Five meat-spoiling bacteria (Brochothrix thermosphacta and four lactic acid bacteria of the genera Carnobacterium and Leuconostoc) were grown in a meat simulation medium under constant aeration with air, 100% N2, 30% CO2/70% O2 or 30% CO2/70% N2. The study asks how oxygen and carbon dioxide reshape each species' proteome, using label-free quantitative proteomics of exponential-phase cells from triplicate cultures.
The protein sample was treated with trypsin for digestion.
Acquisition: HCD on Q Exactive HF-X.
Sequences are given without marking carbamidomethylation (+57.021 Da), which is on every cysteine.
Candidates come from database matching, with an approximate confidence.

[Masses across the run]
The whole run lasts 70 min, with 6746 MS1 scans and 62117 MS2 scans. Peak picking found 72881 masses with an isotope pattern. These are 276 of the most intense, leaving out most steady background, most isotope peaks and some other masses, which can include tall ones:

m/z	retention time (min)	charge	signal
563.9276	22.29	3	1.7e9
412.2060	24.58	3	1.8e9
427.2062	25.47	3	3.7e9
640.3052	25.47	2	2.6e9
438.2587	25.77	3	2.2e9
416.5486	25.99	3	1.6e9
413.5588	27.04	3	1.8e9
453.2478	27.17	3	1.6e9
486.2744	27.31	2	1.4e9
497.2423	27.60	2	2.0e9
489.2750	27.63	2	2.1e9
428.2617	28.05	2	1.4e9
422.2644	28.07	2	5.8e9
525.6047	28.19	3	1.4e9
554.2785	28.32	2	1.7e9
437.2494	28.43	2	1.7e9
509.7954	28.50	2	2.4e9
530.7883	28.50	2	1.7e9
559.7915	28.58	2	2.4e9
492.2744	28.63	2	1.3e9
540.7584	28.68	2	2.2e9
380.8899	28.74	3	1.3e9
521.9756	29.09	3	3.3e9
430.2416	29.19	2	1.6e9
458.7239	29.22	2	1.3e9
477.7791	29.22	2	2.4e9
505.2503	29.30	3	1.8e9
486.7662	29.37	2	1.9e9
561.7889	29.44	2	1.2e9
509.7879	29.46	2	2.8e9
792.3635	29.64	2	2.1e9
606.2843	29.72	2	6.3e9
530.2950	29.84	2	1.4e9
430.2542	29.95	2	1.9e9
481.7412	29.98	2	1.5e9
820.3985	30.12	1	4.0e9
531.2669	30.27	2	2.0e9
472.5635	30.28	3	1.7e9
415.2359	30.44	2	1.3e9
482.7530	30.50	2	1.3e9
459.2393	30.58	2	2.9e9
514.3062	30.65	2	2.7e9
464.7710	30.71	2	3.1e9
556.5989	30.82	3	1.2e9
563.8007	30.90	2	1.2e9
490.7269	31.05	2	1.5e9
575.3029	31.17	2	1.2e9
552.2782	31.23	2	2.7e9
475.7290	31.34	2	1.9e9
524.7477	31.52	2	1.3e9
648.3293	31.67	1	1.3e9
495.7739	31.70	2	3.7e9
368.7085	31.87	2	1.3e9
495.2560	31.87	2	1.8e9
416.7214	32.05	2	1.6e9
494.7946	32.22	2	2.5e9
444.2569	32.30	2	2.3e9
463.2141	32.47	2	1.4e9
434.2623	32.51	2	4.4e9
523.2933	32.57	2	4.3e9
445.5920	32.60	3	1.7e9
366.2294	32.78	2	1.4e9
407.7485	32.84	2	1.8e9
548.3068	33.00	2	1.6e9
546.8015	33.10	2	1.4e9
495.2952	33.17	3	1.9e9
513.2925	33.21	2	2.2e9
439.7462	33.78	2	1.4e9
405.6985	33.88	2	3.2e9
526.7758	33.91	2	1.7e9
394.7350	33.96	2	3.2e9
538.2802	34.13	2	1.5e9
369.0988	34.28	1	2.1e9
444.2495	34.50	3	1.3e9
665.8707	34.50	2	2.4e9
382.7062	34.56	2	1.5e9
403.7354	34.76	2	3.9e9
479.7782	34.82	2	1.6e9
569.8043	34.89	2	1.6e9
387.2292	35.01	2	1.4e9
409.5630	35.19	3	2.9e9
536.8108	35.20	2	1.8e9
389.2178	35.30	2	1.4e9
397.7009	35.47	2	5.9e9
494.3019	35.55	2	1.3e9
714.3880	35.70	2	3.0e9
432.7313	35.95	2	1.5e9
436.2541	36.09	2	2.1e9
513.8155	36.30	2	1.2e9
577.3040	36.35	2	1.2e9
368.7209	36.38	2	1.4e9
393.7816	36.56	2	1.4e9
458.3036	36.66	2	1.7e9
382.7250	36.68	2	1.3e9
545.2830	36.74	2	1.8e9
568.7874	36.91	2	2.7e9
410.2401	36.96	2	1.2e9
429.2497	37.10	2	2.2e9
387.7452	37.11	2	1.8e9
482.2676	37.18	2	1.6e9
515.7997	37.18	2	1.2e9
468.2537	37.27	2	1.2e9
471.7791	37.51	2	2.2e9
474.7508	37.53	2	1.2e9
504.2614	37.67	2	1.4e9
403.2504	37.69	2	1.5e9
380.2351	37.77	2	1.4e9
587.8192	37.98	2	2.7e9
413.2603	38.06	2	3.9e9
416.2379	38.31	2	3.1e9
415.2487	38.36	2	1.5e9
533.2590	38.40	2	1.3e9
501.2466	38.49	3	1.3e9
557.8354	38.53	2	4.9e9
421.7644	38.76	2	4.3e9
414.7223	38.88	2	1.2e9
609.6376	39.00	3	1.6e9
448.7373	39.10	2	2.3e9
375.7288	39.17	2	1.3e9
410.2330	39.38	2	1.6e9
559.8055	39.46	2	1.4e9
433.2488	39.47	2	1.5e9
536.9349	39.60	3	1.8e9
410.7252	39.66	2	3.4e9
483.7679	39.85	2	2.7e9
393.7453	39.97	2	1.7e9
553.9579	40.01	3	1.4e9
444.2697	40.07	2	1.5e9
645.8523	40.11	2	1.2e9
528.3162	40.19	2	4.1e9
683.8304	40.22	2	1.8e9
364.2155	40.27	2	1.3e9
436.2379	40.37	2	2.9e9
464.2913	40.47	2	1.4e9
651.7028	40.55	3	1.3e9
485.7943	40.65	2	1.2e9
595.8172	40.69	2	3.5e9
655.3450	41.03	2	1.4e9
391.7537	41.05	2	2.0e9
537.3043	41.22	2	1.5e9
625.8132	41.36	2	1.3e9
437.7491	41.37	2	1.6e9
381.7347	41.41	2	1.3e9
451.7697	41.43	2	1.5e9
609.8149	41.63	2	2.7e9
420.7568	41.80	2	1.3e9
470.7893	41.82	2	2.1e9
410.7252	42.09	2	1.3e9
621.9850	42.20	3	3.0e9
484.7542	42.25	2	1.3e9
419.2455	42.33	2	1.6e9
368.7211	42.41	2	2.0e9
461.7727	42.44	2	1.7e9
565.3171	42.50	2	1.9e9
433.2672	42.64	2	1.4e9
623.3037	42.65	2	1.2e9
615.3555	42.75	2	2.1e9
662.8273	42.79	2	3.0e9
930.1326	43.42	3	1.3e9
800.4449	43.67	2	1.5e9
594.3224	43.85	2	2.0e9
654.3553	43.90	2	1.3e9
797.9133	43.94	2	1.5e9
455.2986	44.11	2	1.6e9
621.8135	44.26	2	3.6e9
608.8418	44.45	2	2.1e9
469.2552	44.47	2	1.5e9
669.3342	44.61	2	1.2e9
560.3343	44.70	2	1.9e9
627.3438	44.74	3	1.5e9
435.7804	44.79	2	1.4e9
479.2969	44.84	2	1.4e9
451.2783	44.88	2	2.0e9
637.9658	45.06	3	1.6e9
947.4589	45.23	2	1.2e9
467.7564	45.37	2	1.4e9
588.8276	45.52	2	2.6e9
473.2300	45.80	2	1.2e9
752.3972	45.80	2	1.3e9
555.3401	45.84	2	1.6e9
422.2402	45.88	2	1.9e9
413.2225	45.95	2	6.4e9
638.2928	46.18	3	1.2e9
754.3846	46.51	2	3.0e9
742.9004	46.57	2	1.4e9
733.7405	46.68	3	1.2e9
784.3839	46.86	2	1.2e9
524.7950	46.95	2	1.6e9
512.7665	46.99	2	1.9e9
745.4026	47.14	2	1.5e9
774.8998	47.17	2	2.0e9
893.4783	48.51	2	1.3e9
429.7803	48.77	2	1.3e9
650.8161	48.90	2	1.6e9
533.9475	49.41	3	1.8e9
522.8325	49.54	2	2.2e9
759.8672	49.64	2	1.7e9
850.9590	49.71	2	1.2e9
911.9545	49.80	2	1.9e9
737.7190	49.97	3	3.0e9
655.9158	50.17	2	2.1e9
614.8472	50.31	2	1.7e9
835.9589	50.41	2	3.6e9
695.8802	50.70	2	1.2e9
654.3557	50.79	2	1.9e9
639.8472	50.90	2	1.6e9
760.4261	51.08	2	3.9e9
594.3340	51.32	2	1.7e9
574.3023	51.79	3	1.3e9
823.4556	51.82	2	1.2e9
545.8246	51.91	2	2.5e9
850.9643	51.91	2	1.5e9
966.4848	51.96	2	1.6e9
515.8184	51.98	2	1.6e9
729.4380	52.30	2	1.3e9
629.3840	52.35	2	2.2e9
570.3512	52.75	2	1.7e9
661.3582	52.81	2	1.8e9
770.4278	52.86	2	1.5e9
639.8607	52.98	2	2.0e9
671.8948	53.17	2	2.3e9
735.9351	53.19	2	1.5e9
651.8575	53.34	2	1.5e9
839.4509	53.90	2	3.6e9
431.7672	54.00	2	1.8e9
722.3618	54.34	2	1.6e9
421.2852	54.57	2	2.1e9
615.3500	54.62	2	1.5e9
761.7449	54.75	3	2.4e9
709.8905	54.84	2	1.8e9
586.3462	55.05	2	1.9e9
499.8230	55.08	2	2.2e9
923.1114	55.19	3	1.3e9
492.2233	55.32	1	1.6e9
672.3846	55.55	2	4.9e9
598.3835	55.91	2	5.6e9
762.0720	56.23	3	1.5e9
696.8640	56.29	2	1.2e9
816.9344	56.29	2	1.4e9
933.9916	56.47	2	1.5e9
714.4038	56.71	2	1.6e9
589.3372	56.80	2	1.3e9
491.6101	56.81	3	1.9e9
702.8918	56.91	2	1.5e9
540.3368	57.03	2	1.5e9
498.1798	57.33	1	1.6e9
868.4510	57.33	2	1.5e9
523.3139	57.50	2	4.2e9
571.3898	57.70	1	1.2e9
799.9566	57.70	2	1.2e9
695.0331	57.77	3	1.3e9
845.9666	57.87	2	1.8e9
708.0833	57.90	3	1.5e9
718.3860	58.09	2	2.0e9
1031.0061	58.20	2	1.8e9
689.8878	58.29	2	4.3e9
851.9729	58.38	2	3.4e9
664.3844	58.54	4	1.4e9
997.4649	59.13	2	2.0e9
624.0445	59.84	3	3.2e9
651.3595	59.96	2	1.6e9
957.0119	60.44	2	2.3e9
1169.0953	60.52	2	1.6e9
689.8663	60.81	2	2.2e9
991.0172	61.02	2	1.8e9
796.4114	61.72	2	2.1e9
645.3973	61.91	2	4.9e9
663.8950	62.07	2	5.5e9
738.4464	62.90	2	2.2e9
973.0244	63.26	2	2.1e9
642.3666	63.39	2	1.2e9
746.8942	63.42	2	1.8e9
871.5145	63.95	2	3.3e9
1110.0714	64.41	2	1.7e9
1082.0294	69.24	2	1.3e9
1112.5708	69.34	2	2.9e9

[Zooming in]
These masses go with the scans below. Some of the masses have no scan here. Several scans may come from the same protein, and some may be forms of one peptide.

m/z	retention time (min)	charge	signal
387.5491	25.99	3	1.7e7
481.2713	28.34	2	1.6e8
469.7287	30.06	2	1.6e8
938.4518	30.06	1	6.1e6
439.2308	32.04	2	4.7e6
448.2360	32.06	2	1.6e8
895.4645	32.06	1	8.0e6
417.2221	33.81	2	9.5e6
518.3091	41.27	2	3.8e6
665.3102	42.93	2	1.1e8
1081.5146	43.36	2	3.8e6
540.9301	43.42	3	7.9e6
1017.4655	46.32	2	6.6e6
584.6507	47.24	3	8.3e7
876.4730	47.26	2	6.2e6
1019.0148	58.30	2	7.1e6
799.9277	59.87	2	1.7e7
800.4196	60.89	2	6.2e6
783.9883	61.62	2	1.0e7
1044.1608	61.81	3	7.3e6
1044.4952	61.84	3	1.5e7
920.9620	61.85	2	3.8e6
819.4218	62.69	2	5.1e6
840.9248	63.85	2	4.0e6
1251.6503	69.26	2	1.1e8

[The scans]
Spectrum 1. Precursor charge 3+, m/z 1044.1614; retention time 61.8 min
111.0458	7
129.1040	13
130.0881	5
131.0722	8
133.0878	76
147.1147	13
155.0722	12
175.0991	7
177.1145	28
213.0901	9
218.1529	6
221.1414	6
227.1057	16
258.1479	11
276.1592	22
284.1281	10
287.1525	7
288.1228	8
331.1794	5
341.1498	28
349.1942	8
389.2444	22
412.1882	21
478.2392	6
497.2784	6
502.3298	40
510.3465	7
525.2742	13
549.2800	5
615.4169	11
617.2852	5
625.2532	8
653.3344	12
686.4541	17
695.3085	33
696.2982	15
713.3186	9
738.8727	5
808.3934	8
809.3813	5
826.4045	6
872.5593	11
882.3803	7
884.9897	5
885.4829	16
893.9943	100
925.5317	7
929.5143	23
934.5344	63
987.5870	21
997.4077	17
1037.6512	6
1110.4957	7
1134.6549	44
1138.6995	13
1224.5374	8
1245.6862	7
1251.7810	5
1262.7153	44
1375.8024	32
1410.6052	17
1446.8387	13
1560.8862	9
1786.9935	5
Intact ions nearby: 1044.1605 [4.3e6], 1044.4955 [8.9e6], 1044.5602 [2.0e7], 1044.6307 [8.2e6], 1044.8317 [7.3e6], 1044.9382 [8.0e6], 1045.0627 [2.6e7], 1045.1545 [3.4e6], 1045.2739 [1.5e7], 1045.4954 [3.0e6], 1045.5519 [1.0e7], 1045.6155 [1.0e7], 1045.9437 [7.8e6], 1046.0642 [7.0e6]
Fragment assignments: y1 +K 147.1147, y2 +A 218.1529, y3 +M 349.1942, y3²⁺ 175.0991, y4 +E 478.2392, y5 +A 549.2800, y8 +SDM 882.3803, y9 +D 997.4077, y10 +L 1110.4957, y11 +N 1224.5374, y13 +GE 1410.6052, b13²⁺ 738.8727, y1-H2O 129.1040, y1-NH3 130.0881
Peptide candidates:
#1 YKVVVNDIADTEEMLGENLDSDMAEMAK [probable]
Probably co-isolated: ETAPENALQFDSVAILIEK (2+), giving y2 276.1592, y3 389.2444, y4 502.3298, y5 615.4169, y6 686.4541, b7 713.3186, b8 826.4045, y8 872.5593, y9 987.5870, y10 1134.6549, y11 1262.7153, y12 1375.8024, y13 1446.8387, y14 1560.8862

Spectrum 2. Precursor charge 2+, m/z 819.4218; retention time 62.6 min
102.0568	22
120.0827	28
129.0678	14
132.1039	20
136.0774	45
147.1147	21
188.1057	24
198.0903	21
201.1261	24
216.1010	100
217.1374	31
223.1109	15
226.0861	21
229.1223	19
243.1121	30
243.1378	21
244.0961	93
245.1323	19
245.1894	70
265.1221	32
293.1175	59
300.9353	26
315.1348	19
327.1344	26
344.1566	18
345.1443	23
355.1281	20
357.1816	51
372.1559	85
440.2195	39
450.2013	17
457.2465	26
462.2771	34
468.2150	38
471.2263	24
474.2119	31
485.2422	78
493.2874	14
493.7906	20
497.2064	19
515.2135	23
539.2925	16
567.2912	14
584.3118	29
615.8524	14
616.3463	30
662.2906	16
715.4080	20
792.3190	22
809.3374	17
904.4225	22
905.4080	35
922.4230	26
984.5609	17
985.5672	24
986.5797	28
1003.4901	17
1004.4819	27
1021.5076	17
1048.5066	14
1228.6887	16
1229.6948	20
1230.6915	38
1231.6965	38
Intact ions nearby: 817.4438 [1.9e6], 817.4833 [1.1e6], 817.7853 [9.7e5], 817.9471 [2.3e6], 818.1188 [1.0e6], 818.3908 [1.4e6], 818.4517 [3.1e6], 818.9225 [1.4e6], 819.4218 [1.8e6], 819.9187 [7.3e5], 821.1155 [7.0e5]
Fragment assignments: y1 +I 132.1039, y2 +L 245.1894, y6 616.3463, y7 +V 715.4080, b2 +NT 216.1010, b3 +E 345.1443, b7 809.3374, b8 +L 922.4230, b9 +V 1021.5076, b2-H2O 198.0903, b3-H2O 327.1344, b5-H2O 515.2135, b6-H2O 662.2906, b7-NH3 792.3190, b8-H2O 904.4225, b8-NH3 905.4080, b9-H2O 1003.4901, b9-NH3 1004.4819, a2 188.1057, internal GAN 243.1121, internal ANE 315.1348, internal NEL 357.1816, internal GANE 372.1559, imm E 102.0568, imm F 120.0827
Peptide candidates:
#1 NTESTFELVGANELI picked at isotope +1 [probable]

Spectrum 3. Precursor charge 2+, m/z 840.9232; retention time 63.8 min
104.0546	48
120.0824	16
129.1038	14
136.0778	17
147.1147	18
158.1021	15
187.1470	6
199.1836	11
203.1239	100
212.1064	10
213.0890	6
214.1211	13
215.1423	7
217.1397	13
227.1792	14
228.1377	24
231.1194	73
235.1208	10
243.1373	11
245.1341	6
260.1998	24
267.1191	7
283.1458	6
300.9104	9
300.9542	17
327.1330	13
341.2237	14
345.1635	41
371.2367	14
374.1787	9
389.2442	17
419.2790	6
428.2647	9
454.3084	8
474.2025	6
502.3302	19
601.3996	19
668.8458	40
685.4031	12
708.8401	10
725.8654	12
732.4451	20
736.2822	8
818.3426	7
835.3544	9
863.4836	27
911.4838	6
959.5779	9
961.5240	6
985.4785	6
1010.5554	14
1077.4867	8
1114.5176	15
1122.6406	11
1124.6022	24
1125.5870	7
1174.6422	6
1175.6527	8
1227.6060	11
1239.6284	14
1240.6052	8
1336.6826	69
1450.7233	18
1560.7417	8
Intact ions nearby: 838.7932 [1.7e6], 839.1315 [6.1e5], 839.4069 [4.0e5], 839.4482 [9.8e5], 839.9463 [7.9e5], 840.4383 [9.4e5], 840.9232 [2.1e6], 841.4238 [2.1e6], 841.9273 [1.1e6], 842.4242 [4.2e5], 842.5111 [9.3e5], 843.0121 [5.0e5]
Fragment assignments: y1 +K 147.1147, y2 +L 260.1998, y3 +E 389.2442, y4 +I 502.3302, y5 +V 601.3996, y6 +M 732.4451, y7 +M 863.4836, y8 +F 1010.5554, y9 +N 1124.6022, y10 +D 1239.6284, y11 +P 1336.6826, y11²⁺ 668.8458, y12 +N 1450.7233, y12²⁺ 725.8654, b2 +MV 231.1194, b3 +N 345.1635, y1-H2O 129.1038, y3-H2O 371.2367, a2 203.1239, internal NP 212.1064, internal PD 213.0890, internal VN 214.1211, internal IE-CO 215.1423, internal IE 243.1373, internal NPD 327.1330, internal PDNF 474.2025, imm M 104.0546, imm F 120.0824
Peptide candidates:
#1 MVNPDNFMMVIELK [secure]

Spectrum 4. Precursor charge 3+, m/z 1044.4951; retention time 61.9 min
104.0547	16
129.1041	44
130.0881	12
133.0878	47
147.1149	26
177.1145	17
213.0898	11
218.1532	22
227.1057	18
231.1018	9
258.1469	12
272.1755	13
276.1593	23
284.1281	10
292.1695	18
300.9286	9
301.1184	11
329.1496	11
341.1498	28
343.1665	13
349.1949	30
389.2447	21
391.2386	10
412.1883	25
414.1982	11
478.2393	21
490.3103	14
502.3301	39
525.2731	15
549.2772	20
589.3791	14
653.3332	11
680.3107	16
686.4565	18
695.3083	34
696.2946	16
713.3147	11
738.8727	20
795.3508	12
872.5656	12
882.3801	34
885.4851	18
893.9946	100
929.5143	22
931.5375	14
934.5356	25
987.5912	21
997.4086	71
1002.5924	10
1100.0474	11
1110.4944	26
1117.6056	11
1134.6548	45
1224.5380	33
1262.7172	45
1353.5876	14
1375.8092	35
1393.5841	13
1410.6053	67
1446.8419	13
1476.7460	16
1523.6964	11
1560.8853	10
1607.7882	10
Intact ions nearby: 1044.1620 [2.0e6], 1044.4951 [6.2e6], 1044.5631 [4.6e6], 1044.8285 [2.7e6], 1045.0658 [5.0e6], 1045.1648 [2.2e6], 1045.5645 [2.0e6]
Fragment assignments: y1 +K 147.1149, y2 +A 218.1532, y3 +M 349.1949, y4 +E 478.2393, y5 +A 549.2772, y7 +DM 795.3508, y8 +S 882.3801, y9 +D 997.4086, y10 +L 1110.4944, y11 +N 1224.5380, y12 +E 1353.5876, y13 +G 1410.6053, y14 +L 1523.6964, b2 +YK 292.1695, b3 +V 391.2386, b4 +V 490.3103, b5 +V 589.3791, b8 +NDI 931.5375, b10 +AD 1117.6056, b13 +TEE 1476.7460, b13²⁺ 738.8727, b14 +M 1607.7882, y1-H2O 129.1041, y1-NH3 130.0881, y13-NH3 1393.5841, internal GEN 301.1184, internal VND 329.1496, internal NDI 343.1665, imm M 104.0547
Peptide candidates:
#1 YKVVVNDIADTEEMLGENLDSDMAEMAK picked at isotope +1 [probable]
Probably co-isolated: ETAPENALQFDSVAILIEK (2+), giving b2 231.1018, y2 276.1593, y3 389.2447, y4 502.3301, y6 686.4565, b7 713.3147, y9 987.5912, y10 1134.6548, y11 1262.7172, y12 1375.8092, y13 1446.8419, y14 1560.8853

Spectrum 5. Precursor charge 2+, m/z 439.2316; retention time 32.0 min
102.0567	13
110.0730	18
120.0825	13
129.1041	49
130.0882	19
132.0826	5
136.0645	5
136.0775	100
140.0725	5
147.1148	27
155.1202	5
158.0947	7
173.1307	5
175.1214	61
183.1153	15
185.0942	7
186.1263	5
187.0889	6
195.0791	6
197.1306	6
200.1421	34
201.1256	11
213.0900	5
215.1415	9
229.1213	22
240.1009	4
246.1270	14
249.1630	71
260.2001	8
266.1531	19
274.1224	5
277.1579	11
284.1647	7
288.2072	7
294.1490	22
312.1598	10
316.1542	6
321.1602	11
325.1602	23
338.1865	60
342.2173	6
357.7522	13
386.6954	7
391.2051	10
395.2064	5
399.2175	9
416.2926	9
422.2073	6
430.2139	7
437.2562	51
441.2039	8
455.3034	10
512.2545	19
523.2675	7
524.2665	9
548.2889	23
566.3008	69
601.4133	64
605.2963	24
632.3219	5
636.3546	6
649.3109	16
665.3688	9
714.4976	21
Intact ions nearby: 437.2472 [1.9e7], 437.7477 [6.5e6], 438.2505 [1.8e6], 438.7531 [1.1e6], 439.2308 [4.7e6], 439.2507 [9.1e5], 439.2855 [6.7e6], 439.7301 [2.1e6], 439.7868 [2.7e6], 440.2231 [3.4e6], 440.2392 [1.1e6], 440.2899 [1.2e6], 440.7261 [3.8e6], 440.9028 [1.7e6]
Fragment assignments: y1 +R 175.1214, y2 +Y 338.1865, y3 +V 437.2562, y4 +E 566.3008, y5 +V 665.3688, b2 +[-18.0106]-ET 213.0900, b3 +V 312.1598, b4 +E 441.2039, y1-NH3 158.0947, y2-NH3 321.1602, y4-H2O 548.2889, b2-H2O 195.0791, b3-H2O 294.1490, a2 185.0942, a3 284.1647, internal TV-CO 173.1307, internal TV-H2O 183.1153, internal TV 201.1256, internal VE 229.1213, imm E 102.0567, imm Y 136.0775
Peptide candidates:
#1 [-18.0106]-ETVEVYR [favoured]

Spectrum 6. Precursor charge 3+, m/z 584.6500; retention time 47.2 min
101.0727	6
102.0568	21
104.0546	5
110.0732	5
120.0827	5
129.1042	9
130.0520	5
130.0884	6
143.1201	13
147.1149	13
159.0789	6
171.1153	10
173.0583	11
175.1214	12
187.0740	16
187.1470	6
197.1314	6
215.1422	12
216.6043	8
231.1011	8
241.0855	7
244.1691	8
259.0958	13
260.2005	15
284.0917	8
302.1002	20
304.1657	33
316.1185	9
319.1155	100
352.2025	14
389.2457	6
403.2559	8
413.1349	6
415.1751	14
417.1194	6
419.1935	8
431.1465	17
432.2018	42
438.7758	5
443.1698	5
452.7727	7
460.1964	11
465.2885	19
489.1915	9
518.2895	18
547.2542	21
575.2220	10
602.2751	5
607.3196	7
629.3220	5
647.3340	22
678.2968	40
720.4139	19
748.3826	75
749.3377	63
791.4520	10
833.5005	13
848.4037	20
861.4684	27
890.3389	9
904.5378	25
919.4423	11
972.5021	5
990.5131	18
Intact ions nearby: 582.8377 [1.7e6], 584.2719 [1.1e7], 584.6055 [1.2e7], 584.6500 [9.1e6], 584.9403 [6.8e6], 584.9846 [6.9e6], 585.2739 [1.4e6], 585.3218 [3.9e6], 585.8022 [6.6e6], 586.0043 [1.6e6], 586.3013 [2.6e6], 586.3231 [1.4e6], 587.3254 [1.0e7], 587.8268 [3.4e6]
Fragment assignments: y1 +R 175.1214, y2 +E 304.1657, y3 +D 419.1935, y4 +Q 547.2542, y5 +M 678.2968, y6 +A 749.3377, y7 +V 848.4037, y8 +A 919.4423, b2 +LT 215.1422, b3 +H 352.2025, b4 +L 465.2885, b7 +PTG 720.4139, b8 +I 833.5005, b9 +A 904.5378, b9²⁺ 452.7727, b2-H2O 197.1314, a2 187.1470, imm Q 101.0727, imm E 102.0568, imm M 104.0546, imm H 110.0732
Peptide candidates:
#1 LTHLPTGIAVAMQDER [secure]

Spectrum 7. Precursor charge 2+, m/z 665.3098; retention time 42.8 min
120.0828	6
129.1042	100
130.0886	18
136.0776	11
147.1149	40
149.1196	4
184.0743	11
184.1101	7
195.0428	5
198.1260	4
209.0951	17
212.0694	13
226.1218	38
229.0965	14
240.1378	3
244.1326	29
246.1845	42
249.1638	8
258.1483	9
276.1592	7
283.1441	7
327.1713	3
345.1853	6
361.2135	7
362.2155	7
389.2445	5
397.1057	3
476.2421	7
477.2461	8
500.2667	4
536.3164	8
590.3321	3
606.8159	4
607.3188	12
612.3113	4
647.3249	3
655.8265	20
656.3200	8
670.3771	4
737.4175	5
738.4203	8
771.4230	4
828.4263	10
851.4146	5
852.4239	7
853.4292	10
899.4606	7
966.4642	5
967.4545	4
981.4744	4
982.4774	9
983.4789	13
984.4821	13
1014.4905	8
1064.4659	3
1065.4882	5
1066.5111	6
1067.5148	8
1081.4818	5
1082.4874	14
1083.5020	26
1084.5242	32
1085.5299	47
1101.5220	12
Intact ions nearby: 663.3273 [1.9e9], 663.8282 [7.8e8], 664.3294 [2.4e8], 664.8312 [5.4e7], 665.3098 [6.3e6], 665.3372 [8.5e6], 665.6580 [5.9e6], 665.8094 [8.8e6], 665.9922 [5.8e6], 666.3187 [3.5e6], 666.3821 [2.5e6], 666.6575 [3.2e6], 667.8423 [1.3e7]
Fragment assignments: y1 +K 147.1149, y2 +E 276.1592, y3 +I 389.2445, y4 +F 536.3164, y6 +YE 828.4263, y7 +A 899.4606, y8 +D 1014.4905, y9 +S 1101.5220, b2 +NN 229.0965, y1-H2O 129.1042, y1-NH3 130.0886, y2-H2O 258.1483, b2-NH3 212.0694, imm F 120.0828, imm Y 136.0776
Peptide candidates:
#1 NNSDAYEFIEK [secure]

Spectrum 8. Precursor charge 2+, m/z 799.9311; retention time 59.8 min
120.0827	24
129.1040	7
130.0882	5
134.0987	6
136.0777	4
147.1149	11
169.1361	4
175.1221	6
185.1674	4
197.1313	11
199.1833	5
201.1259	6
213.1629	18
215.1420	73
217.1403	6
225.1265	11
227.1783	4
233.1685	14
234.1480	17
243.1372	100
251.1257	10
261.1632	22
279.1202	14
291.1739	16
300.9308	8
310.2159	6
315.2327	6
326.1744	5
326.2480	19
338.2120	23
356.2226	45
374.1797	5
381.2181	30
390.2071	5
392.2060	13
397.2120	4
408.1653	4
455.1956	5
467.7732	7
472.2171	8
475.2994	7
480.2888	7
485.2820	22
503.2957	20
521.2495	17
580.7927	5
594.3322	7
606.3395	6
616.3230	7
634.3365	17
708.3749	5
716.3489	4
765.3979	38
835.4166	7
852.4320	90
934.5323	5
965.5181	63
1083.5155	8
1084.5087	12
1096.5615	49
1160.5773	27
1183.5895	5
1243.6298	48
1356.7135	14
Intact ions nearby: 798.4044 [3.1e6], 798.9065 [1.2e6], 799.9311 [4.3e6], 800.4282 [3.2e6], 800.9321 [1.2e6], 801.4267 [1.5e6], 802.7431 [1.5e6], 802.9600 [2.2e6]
Fragment assignments: y1 +K 147.1149, y2 +S 234.1480, y3 +F 381.2181, y4 +V 480.2888, y5 +N 594.3322, y6 +N 708.3749, y7 +G 765.3979, y8 +S 852.4320, y9 +I 965.5181, y10 +M 1096.5615, y11 +F 1243.6298, y12 +I 1356.7135, b2 +EI 243.1372, b3 +I 356.2226, b4 +F 503.2957, b5 +M 634.3365, y1-H2O 129.1040, y1-NH3 130.0882, b2-H2O 225.1265, b3-H2O 338.2120, b4-H2O 485.2820, b5-H2O 616.3230, a2 215.1420, a4 475.2994, a5 606.3395, internal II-CO 199.1833, internal IS 201.1259, internal II 227.1783, internal IF-CO 233.1685, internal FM-CO 251.1257, internal IF 261.1632, internal FM 279.1202, internal IFM 392.2060, imm F 120.0827
Peptide candidates:
#1 EIIFMISGNNVFSK [secure]

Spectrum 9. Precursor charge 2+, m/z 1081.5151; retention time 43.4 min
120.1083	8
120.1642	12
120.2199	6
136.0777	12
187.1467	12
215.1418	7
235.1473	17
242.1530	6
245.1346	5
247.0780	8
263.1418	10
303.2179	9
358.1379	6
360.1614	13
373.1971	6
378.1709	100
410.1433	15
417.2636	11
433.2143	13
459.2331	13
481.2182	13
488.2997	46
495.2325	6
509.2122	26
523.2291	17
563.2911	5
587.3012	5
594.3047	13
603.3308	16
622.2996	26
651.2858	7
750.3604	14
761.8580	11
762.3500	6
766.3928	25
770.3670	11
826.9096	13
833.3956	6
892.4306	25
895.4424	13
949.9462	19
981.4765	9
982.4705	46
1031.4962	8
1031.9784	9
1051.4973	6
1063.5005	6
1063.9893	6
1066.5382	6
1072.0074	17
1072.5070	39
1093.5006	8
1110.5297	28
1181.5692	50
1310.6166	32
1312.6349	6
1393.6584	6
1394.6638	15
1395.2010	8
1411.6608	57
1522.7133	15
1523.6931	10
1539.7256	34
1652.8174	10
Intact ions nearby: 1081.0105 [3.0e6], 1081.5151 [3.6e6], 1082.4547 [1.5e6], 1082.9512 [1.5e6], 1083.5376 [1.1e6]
Fragment assignments: y2 +RK 303.2179, y3 +N 417.2636, y4 +A 488.2997, y5 +D 603.3308, y6 +Y 766.3928, y7 +E 895.4424, y8 +S 982.4705, y9 +Q 1110.5297, y10 +A 1181.5692, y11 +E 1310.6166, y12 +T 1411.6608, y13 +Q 1539.7256, y13²⁺ 770.3670, y14 +L 1652.8174, y14²⁺ 826.9096, y15²⁺ +M 892.4306, y16²⁺ +D 949.9462, b2 +VY 263.1418, b3 +D 378.1709, b4 +M 509.2122, b5 +L 622.2996, b6 +Q 750.3604, b9 +TEA 1051.4973, y9-NH3 1093.5006, y12-H2O 1393.6584, y13-NH3 1522.7133, y13-NH3²⁺ 761.8580, b2-H2O 245.1346, b3-H2O 360.1614, b7-H2O 833.3956, a2 235.1473, a4 481.2182, a5 594.3047, prec-H2O²⁺ 1072.0074, prec-NH3²⁺ 1072.5070, internal LQ 242.1530, internal DM 247.0780, internal MLQ 373.1971, internal YDM 410.1433, internal YDML 523.2291, imm Y 136.0777, y12-H2O isotope 1394.6638
Peptide candidates:
#1 VYDMLQTEAQSEYDANRK picked at isotope +1 [secure]

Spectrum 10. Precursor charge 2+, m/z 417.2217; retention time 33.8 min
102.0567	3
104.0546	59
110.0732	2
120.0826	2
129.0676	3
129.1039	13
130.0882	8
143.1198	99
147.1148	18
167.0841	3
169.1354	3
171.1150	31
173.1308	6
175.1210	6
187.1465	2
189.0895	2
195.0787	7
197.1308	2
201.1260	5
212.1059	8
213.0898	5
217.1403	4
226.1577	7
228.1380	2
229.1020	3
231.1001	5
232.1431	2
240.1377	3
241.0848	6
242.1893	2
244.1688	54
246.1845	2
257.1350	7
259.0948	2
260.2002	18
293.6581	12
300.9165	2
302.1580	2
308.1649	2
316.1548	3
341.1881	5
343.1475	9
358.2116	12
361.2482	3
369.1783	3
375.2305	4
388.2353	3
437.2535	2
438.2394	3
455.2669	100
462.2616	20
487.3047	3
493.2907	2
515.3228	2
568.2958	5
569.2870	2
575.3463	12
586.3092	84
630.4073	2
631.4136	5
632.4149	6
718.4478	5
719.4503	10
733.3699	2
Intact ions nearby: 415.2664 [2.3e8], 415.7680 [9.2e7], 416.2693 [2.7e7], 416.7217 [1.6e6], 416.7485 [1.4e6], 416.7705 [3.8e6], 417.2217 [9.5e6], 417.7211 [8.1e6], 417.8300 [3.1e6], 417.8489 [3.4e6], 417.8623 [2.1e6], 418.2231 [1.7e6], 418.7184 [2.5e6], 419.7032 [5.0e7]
Fragment assignments: y1 +K 147.1148, y2 +L 260.2002, y3 +D 375.2305, y4 +S 462.2616, y5 +L 575.3463, b2 +EE 259.0948, y1-H2O 129.1039, y1-NH3 130.0882, y2-H2O 242.1893, b2-H2O 241.0848, a1 102.0567, a2 231.1001
Peptide candidates:
#1 EELSDLK [probable]

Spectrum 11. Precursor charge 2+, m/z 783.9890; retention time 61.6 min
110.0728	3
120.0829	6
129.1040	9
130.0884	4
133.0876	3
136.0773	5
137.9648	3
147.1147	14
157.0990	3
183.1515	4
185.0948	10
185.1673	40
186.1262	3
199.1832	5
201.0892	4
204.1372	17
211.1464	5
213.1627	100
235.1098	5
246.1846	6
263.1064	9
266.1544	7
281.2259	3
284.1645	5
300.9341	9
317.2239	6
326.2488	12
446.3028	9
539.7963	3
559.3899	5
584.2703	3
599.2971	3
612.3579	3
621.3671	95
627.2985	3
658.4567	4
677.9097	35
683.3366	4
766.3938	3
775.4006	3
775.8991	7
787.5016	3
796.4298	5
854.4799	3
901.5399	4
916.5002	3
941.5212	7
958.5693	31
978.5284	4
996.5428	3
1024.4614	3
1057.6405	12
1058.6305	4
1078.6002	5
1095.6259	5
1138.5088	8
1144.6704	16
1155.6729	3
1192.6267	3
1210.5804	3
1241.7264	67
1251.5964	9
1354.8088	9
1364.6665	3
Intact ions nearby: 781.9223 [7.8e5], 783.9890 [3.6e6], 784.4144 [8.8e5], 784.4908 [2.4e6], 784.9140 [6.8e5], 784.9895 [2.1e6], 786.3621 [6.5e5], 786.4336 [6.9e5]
Fragment assignments: y1 +K 147.1147, y2 +V 246.1846, y4 +SL 446.3028, y5 +I 559.3899, y6 +V 658.4567, y7 +E 787.5016, y8 +N 901.5399, y9 +G 958.5693, y10 +V 1057.6405, y11 +S 1144.6704, y12 +P 1241.7264, y12²⁺ 621.3671, y13 +L 1354.8088, y13²⁺ 677.9097, b2 +IV 213.1627, b3 +L 326.2488, y1-H2O 129.1040, y1-NH3 130.0884, y12-H2O²⁺ 612.3579, a2 185.1673, internal VG 157.0990, internal LP-CO 183.1515, internal PS 185.0948, internal LP 211.1464, internal PSV-H2O 266.1544, internal PSV 284.1645
Peptide candidates:
#1 IVLPSVGNEVISLVK [secure]

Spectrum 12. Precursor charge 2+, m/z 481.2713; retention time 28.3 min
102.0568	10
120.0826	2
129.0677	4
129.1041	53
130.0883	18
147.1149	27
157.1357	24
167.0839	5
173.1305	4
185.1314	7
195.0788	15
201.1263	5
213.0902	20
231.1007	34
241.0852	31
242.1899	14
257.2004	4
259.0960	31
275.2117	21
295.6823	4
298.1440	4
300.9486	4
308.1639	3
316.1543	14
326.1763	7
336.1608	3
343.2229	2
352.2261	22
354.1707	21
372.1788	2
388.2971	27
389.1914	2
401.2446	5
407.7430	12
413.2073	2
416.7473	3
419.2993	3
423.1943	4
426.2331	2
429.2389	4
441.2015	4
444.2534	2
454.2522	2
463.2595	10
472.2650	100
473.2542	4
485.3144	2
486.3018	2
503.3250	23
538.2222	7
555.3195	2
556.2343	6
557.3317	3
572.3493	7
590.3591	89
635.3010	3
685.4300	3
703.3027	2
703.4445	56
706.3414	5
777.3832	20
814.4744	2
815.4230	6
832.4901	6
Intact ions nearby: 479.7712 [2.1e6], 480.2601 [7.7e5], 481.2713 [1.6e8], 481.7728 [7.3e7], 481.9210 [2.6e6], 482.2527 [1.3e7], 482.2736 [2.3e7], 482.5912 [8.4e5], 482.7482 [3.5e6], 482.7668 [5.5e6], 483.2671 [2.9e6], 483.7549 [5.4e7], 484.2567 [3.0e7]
Relative to scan 10, the neutral mass is about 128.10 Da heavier. Shared peaks include scan 10's b2 and y1. Moved by the same mass: that scan's y2 to 388.2971 (y3 here), y3 to 503.3250 (y4 here), y4 to 590.3591 (y5 here), y5 to 703.4445 (y6 here).
Fragment assignments: y1 +K 147.1149, y2 +K 275.2117, y3 +L 388.2971, y4 +D 503.3250, y5 +S 590.3591, y5²⁺ 295.6823, y6 +L 703.4445, y6²⁺ 352.2261, y7 +E 832.4901, y7²⁺ 416.7473, b2 +EE 259.0960, b3 +L 372.1788, b7 815.4230, y1-H2O 129.1041, y1-NH3 130.0883, y2-H2O 257.2004, y4-H2O 485.3144, y4-NH3 486.3018, y5-H2O 572.3493, y6-H2O 685.4300, y6-H2O²⁺ 343.2229, y7-H2O 814.4744, y7-H2O²⁺ 407.7430, b2-H2O 241.0852, b3-H2O 354.1707, b4-H2O 441.2015, b5-H2O 556.2343, a1 102.0568, a2 231.1007, prec-H2O²⁺ 472.2650, internal LS-CO 173.1305, internal LS 201.1263, internal LK 242.1899, internal LSD-H2O 298.1440, internal LSD 316.1543, internal LSDL 429.2389, internal SDLK 444.2534
Peptide candidates:
#1 EELSDLKK [secure]

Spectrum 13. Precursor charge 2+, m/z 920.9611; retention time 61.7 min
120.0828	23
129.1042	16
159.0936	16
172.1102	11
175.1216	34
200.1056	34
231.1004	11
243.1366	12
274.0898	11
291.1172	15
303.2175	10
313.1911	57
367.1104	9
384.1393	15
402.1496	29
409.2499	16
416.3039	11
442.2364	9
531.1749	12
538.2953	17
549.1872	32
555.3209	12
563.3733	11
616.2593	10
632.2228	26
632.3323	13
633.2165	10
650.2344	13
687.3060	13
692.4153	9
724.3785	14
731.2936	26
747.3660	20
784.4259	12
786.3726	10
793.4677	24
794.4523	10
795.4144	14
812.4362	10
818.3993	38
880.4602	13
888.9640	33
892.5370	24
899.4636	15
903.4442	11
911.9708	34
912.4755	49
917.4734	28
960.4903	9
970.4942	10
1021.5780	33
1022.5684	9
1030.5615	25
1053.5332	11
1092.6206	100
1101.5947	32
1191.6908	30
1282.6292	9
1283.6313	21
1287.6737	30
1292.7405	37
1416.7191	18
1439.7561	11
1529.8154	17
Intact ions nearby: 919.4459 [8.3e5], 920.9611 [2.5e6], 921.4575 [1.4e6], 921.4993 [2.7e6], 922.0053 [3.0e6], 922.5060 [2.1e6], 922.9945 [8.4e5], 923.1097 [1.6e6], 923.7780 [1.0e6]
Fragment assignments: y1 +R 175.1216, y2 +K 303.2175, y3 +L 416.3039, y4 +F 563.3733, y5 +E 692.4153, y6 +T 793.4677, y7 +V 892.5370, y8 +E 1021.5780, y9 +A 1092.6206, y10 +V 1191.6908, y11 +T 1292.7405, y13²⁺ +QM[+15.9949] 784.4259, b2 +[+27.9949]-MN 274.0898, b3 +Q 402.1496, b4 +M[+15.9949] 549.1872, b5 +T 650.2344, y9-NH3²⁺ 538.2953, b3-H2O 384.1393, b4-H2O 531.1749, b5-H2O 632.2228, b6-H2O 731.2936, prec-CH4SO²⁺ 888.9640, internal TE 231.1004, imm F 120.0828
Peptide candidates:
#1 [+27.9949]-MNQM[+15.9949]TVAEVTEFLKR [favoured]

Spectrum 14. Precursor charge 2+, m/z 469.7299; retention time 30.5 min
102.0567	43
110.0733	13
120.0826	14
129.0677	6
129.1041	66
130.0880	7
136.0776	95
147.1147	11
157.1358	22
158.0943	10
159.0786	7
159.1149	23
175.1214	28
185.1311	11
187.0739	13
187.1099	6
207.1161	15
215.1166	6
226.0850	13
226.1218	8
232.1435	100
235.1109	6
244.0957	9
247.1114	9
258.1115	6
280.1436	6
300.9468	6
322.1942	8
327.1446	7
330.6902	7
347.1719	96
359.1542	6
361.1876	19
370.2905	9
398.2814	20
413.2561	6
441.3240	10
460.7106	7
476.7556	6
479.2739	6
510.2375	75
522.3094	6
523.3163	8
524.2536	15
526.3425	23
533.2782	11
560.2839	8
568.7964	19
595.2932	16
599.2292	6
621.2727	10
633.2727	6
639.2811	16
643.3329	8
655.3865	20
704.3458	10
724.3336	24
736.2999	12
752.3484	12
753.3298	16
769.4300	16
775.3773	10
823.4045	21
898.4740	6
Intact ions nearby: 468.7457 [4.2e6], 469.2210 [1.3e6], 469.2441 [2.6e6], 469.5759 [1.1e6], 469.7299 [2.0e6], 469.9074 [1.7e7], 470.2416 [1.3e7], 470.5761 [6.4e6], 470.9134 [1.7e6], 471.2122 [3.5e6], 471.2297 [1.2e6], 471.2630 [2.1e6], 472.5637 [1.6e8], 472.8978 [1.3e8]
Fragment assignments: y1 +K 147.1147, y6 704.3458, y7 +A 775.3773, b2 +YA 235.1109, y1-NH3 130.0880, a2 207.1161, prec-H2O²⁺ 460.7106, imm Y 136.0776
Peptide candidates:
#1 YAEGQGWK [probable]

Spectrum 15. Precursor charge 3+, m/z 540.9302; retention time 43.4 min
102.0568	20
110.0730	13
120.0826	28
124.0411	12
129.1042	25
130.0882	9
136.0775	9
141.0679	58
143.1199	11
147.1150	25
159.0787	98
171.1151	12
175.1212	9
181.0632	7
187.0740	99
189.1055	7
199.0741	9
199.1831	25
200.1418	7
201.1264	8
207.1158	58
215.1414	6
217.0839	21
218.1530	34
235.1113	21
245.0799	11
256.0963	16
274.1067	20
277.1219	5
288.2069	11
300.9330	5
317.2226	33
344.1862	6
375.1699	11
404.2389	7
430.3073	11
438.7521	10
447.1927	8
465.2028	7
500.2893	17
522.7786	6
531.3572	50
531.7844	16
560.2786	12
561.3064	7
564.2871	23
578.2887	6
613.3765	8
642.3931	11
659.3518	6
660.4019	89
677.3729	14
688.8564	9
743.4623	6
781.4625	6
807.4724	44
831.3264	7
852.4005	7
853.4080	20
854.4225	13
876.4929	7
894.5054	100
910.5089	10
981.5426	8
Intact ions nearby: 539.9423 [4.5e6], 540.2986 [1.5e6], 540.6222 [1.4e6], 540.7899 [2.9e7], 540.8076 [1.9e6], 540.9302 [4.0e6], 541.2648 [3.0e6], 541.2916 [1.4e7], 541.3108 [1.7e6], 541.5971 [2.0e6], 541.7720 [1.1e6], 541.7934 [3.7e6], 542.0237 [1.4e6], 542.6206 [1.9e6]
Fragment assignments: y1 +R 175.1212, y2 +I 288.2069, y4 +M[+15.9949]E 564.2871, y5 +I 677.3729, y11²⁺ 688.8564, b2 +DE 245.0799, b7 831.3264, y4-CH4SO 500.2893, y5-CH4SO 613.3765, a2 217.0839, imm E 102.0568
Peptide candidates:
#1 DENDDKNIIM[+15.9949]EIR [probable]
Probably co-isolated: GESFETIVAK (2+), giving y1 147.1150, b2 187.0740, y2 218.1530, b3 274.1067, y3 317.2226, y4 430.3073, y5 531.3572, y6 660.4019, y7 807.4724, y8 894.5054

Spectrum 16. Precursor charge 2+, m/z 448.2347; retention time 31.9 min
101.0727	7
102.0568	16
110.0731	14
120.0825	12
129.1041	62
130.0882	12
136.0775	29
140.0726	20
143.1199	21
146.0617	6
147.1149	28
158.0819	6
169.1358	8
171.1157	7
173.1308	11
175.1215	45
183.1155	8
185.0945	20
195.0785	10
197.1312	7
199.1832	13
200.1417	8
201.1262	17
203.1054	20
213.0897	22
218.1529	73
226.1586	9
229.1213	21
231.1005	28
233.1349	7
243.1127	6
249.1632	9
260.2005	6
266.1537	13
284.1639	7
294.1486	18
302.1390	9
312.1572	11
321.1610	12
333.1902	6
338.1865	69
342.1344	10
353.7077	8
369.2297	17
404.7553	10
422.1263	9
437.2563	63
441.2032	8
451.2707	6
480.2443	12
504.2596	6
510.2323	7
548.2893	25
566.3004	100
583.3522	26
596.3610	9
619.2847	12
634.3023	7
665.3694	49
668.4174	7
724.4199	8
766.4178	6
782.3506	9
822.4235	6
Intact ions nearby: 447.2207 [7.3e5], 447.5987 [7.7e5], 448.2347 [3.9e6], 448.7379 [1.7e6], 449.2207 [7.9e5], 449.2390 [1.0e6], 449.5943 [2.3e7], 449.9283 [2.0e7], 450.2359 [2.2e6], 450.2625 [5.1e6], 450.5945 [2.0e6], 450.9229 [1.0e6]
Fragment assignments: y1 +R 175.1215, y2 +Y 338.1865, y3 +V 437.2563, y4 +E 566.3004, y5 +V 665.3694, y5²⁺ 333.1902, y6 +T 766.4178, b2 +ET 231.1005, y2-NH3 321.1610, y4-H2O 548.2893, b2-H2O 213.0897, b3-H2O 312.1572, b4-H2O 441.2032, a1 102.0568, a2 203.1054, internal TV-CO 173.1308, internal TV-H2O 183.1155, internal TV 201.1262, internal VE 229.1213, imm Y 136.0775
Peptide candidates:
#1 ETVEVYR [secure]

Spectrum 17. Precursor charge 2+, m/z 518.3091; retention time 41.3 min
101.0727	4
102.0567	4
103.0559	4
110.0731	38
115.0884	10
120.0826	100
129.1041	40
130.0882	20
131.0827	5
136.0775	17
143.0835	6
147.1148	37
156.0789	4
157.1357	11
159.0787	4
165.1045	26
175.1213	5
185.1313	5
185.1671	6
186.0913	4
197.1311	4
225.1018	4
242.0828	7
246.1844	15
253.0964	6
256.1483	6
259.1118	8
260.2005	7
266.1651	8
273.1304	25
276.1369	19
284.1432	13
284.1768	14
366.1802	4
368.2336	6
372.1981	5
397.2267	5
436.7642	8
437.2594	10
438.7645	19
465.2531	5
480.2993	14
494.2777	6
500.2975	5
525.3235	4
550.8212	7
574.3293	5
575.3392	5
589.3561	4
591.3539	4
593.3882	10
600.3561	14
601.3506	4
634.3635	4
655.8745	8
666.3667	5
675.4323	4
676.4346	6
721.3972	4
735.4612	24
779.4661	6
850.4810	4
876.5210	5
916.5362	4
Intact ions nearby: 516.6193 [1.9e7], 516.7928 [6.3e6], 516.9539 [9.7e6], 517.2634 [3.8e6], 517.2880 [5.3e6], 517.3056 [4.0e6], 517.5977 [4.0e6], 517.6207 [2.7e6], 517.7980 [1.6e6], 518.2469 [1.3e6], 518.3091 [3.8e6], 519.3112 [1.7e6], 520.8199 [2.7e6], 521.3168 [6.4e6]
Fragment assignments: none made
Peptide candidates: unassigned

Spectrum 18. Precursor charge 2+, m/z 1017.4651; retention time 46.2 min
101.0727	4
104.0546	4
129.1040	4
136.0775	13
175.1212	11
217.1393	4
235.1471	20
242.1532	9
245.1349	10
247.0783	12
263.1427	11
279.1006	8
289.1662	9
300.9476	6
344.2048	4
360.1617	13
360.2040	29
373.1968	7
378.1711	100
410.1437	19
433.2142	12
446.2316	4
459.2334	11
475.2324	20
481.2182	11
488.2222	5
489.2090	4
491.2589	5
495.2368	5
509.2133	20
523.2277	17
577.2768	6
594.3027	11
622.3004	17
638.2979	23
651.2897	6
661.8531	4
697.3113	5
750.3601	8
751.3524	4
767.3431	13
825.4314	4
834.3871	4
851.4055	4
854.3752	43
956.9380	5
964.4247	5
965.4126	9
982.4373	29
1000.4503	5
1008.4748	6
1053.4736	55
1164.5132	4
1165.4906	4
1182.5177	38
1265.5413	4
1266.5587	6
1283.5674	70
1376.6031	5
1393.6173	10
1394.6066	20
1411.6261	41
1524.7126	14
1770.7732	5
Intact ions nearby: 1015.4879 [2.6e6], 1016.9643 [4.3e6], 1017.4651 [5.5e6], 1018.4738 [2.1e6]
Fragment assignments: y1 +R 175.1212, y2 +N 289.1662, y3 +A 360.2040, y4 +D 475.2324, y5 +Y 638.2979, y6 +E 767.3431, y7 +S 854.3752, y8 +Q 982.4373, y9 +A 1053.4736, y10 +E 1182.5177, y11 +T 1283.5674, y12 +Q 1411.6261, y13 +L 1524.7126, y15 +DM 1770.7732, b2 +VY 263.1427, b3 +D 378.1711, b4 +M 509.2133, b5 +L 622.3004, b6 +Q 750.3601, b7 +T 851.4055, y8-H2O 964.4247, y8-NH3 965.4126, y10-H2O 1164.5132, y10-NH3 1165.4906, y12-H2O 1393.6173, y12-NH3 1394.6066, y12-H2O²⁺ 697.3113, b2-H2O 245.1349, b3-H2O 360.1617, b7-NH3 834.3871, a2 235.1471, a4 481.2182, a5 594.3027, internal LQ 242.1532, internal DM 247.0783, internal YD 279.1006, internal MLQ 373.1968, internal YDM 410.1437, internal DMLQ 488.2222, internal YDML 523.2277, imm Q 101.0727, imm M 104.0546, imm Y 136.0775
Peptide candidates:
#1 VYDMLQTEAQSEYDANR picked at isotope +1 [secure]

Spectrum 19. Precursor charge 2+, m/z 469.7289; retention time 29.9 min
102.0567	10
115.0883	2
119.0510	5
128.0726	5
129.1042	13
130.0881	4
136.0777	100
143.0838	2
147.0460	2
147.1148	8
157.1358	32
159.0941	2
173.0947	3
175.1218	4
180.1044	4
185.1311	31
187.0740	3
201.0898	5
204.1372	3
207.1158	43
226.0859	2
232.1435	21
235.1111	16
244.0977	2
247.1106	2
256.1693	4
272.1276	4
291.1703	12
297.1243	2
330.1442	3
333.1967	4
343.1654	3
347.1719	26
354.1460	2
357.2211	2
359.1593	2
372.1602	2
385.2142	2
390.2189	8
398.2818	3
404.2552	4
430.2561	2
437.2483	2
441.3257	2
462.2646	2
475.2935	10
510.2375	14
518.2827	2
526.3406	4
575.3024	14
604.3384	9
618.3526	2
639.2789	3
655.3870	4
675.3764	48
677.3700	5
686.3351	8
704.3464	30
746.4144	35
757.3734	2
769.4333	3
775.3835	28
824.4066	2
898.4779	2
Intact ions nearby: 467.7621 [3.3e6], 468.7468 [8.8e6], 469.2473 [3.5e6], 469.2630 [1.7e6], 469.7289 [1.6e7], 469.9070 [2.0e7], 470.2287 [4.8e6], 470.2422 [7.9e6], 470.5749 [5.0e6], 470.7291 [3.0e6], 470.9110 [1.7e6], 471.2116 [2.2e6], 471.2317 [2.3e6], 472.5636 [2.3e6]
The same precursor as scan 14. The peaks in common include scan 14's b2, y1, y6 and y7.
Fragment assignments: y1 +K 147.1148, y2 +W 333.1967, y3 +G 390.2189, y4 +Q 518.2827, y5 +G 575.3024, y6 +E 704.3464, y7 +A 775.3835, b2 +YA 235.1111, y1-H2O 129.1042, y1-NH3 130.0881, y6-H2O 686.3351, y7-H2O 757.3734, a2 207.1158, internal AE-CO 173.0947, internal EG 187.0740, internal AE 201.0898, imm E 102.0567, imm Y 136.0777, imm W 159.0941
Peptide candidates:
#1 YAEGQGWK [secure]

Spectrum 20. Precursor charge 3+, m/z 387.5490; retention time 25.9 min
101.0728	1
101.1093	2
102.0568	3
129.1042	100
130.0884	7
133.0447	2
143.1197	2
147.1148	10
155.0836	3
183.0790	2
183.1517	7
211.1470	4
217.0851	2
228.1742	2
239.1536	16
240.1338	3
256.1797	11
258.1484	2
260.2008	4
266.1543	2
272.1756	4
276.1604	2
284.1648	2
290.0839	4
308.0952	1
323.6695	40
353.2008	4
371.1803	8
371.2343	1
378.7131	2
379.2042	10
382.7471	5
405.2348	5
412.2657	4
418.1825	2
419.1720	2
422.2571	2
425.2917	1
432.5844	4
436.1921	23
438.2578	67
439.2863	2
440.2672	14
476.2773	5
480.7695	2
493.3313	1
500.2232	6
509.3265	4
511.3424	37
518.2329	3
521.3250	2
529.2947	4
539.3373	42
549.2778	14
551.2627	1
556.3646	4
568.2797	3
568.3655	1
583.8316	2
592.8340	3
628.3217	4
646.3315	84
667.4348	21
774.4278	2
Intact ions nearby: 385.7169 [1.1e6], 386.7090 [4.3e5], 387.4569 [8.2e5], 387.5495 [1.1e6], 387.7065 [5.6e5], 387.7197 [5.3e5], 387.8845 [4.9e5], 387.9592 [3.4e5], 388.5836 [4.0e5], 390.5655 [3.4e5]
Fragment assignments: none made
Peptide candidates: none found

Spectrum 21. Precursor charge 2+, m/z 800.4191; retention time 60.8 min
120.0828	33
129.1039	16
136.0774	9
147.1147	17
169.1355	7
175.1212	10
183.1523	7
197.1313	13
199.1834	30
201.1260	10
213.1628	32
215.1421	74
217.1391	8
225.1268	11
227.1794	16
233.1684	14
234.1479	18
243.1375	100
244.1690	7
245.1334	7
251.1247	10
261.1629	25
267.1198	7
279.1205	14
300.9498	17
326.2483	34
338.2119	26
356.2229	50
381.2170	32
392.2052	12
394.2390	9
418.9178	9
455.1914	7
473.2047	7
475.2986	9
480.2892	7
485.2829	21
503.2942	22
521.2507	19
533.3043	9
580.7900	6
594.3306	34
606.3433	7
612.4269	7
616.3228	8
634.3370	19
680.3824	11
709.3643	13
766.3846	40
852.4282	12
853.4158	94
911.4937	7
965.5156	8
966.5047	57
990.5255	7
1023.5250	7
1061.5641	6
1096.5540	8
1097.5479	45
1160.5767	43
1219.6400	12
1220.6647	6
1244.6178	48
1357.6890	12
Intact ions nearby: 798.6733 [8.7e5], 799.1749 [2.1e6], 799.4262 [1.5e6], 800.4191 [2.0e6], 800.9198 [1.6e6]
Relative to scan 8, the neutral mass is about 0.98 Da heavier. Recurring here: scan 8's b3, b4, b5, y1, y2, y3, y4 and y5. Moved by the same mass: that scan's y6 to 709.3643, y7 to 766.3846, y8 to 853.4158, y9 to 966.5047, y10 to 1097.5479.
Fragment assignments: y1 +K 147.1147, y2 +S 234.1479, y3 +F 381.2170, y4 +V 480.2892, y5 +N 594.3306, y6 +N[+0.9840] 709.3643, y7 +G 766.3846, y8 +S 853.4158, y9 +I 966.5047, y10 +M 1097.5479, y11 +F 1244.6178, y12 +I 1357.6890, b2 +EI 243.1375, b3 +I 356.2229, b4 +F 503.2942, b5 +M 634.3370, y1-H2O 129.1039, b2-H2O 225.1268, b3-H2O 338.2119, b4-H2O 485.2829, b5-H2O 616.3228, a2 215.1421, a4 475.2986, a5 606.3433, internal II-CO 199.1834, internal IS 201.1260, internal MI-CO 217.1391, internal II 227.1794, internal IF-CO 233.1684, internal MI 245.1334, internal FM-CO 251.1247, internal IF 261.1629, internal FM 279.1205, internal IFM 392.2052, imm F 120.0828
Peptide candidates:
#1 EIIFMISGN[+0.9840]NVFSK [probable]
#2 EIIFMISGNN[+0.9840]VFSK [outside chance]

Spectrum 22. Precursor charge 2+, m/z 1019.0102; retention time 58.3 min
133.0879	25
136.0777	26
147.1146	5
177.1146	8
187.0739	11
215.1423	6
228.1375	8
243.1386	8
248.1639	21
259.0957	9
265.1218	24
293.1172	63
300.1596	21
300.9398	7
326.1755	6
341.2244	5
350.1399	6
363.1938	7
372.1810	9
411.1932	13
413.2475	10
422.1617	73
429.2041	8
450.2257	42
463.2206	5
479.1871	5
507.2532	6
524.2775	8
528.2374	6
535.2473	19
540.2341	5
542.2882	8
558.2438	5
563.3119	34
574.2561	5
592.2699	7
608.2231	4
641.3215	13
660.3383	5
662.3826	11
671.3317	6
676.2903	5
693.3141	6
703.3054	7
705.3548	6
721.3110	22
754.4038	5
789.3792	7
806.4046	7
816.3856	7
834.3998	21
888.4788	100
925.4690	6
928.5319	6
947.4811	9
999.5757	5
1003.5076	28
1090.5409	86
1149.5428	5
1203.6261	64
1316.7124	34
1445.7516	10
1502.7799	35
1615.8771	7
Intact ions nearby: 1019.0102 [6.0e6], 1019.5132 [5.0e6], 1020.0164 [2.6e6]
Fragment assignments: y1 +K 147.1146, y2 +T 248.1639, y3 +D 363.1938, y4 +S 450.2257, y5 +I 563.3119, y6 +V 662.3826, y8 +PE 888.4788, y9 +D 1003.5076, y10 +S 1090.5409, y11 +L 1203.6261, y12 +L 1316.7124, y13 +E 1445.7516, y14 +G 1502.7799, y15 +L 1615.8771, b2 +YE 293.1172, b3 +E 422.1617, b4 +L 535.2473, b5 +G 592.2699, b6 +E 721.3110, b7 +L 834.3998, b8 +L 947.4811, b10 +SD 1149.5428, b5-H2O 574.2561, b6-H2O 703.3054, b7-H2O 816.3856, a2 265.1218, a4 507.2532, a6 693.3141, a7 806.4046, internal GE 187.0739, internal EL-CO 215.1423, internal EL 243.1386, internal EE 259.0957, internal ELG 300.1596, internal PEV 326.1755, internal EEL 372.1810, internal LGEL 413.2475, internal EELG 429.2041, internal PEVISD 641.3215, imm Y 136.0777
Peptide candidates:
#1 YEELGELLSDPEVISDTK [secure]

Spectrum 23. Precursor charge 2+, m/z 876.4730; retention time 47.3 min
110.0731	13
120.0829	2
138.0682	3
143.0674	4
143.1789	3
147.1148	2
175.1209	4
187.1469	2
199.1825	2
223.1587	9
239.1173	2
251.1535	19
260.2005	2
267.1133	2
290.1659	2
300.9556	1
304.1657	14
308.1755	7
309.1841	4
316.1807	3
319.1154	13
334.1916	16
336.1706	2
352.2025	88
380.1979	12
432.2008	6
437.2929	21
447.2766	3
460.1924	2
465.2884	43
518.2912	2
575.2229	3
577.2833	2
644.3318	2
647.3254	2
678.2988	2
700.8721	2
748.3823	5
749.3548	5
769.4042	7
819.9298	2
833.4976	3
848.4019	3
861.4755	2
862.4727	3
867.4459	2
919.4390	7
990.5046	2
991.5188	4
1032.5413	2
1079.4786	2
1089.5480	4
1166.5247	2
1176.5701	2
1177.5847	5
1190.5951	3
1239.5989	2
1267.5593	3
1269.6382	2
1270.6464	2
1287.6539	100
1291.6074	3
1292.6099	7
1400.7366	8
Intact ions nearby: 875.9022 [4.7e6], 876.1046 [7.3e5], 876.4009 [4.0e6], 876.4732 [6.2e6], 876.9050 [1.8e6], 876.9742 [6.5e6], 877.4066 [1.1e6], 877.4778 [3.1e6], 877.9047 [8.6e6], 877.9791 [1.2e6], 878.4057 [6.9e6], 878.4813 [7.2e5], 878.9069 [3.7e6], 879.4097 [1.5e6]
The same neutral mass as scan 6, in a different charge state and at about the same time. Recurring here: that scan's b3, b4, b8, y1, y2, y5, y7 and y8.
Fragment assignments: y1 +R 175.1209, y2 +E 304.1657, y5 +MQD 678.2988, y7 +VA 848.4019, y8 +A 919.4390, y10 +GI 1089.5480, y11 +T 1190.5951, y12 +P 1287.6539, y12²⁺ 644.3318, y13 +L 1400.7366, y13²⁺ 700.8721, y14²⁺ +H 769.4042, y15²⁺ +T 819.9298, b3 +LTH 352.2025, b4 +L 465.2884, b8 833.4976, y12-H2O 1269.6382, b3-H2O 334.1916, b4-H2O 447.2766, a2 187.1469, a4 437.2929, internal HL-CO 223.1587, internal TH 239.1173, internal HL 251.1535, imm H 110.0731, y12-H2O isotope 1270.6464
Peptide candidates:
#1 LTHLPTGIAVAMQDER [secure]

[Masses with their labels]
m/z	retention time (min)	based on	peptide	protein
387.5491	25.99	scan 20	unassigned	-
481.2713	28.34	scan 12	EELSDLKK	prfA
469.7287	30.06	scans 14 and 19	YAEGQGWK	prfA
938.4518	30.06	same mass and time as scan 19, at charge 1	YAEGQGWK	prfA
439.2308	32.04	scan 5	[-18.0106]-ETVEVYR (uncertain)	prfA, if the peptide is right
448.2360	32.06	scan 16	ETVEVYR	prfA
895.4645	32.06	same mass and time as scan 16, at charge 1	ETVEVYR	prfA
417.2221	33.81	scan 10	EELSDLK	prfA
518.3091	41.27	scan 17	unassigned	-
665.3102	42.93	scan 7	NNSDAYEFIEK	Uncharacterized protein (A0A2R8A3B0)
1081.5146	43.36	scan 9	VYDMLQTEAQSEYDANRK picked at isotope +1	prfA
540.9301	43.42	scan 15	DENDDKNIIM[+15.9949]EIR	prfA
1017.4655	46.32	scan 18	VYDMLQTEAQSEYDANR picked at isotope +1	prfA
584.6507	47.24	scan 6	LTHLPTGIAVAMQDER	prfA
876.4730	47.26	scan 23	LTHLPTGIAVAMQDER	prfA
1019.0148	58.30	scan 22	YEELGELLSDPEVISDTK	prfA
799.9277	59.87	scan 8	EIIFMISGNNVFSK	prfA
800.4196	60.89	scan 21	EIIFMISGN[+0.9840]NVFSK (site uncertain)	prfA
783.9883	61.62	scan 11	IVLPSVGNEVISLVK	Amino acid ABC transporter permease (A0A7Z8CY21)
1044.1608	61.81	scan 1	YKVVVNDIADTEEMLGENLDSDMAEMAK	prfA
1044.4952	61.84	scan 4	YKVVVNDIADTEEMLGENLDSDMAEMAK picked at isotope +1	prfA
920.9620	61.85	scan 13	[+27.9949]-MNQM[+15.9949]TVAEVTEFLKR (uncertain)	Uncharacterized protein (A0A2R8A3B0), if the peptide is right
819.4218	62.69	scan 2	NTESTFELVGANELI picked at isotope +1	Uncharacterized protein (A0A2R8A3B0)
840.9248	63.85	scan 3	MVNPDNFMMVIELK	Uncharacterized protein (A0A2R8A3B0)
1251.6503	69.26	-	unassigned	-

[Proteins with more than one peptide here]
- Scans 1, 4, 6, 8, 9, 10, 12, 14, 15, 16, 18, 19, 21, 22 and 23: 11 peptides of Peptide chain release factor 1 (prfA, A0A2R7ZYJ0). These scans cover residues 12-29, 43-49, 51-86, 103-115, 137-144, 160-173, 244-259 and 276-293 of its 358 residues. Scan 5 may belong here too.
- Scans 2, 3 and 7: 3 peptides of Uncharacterized protein (CKN69_07355, A0A2R8A3B0). These scans cover residues 26-65 of its 65 residues. Scan 13 may belong here too.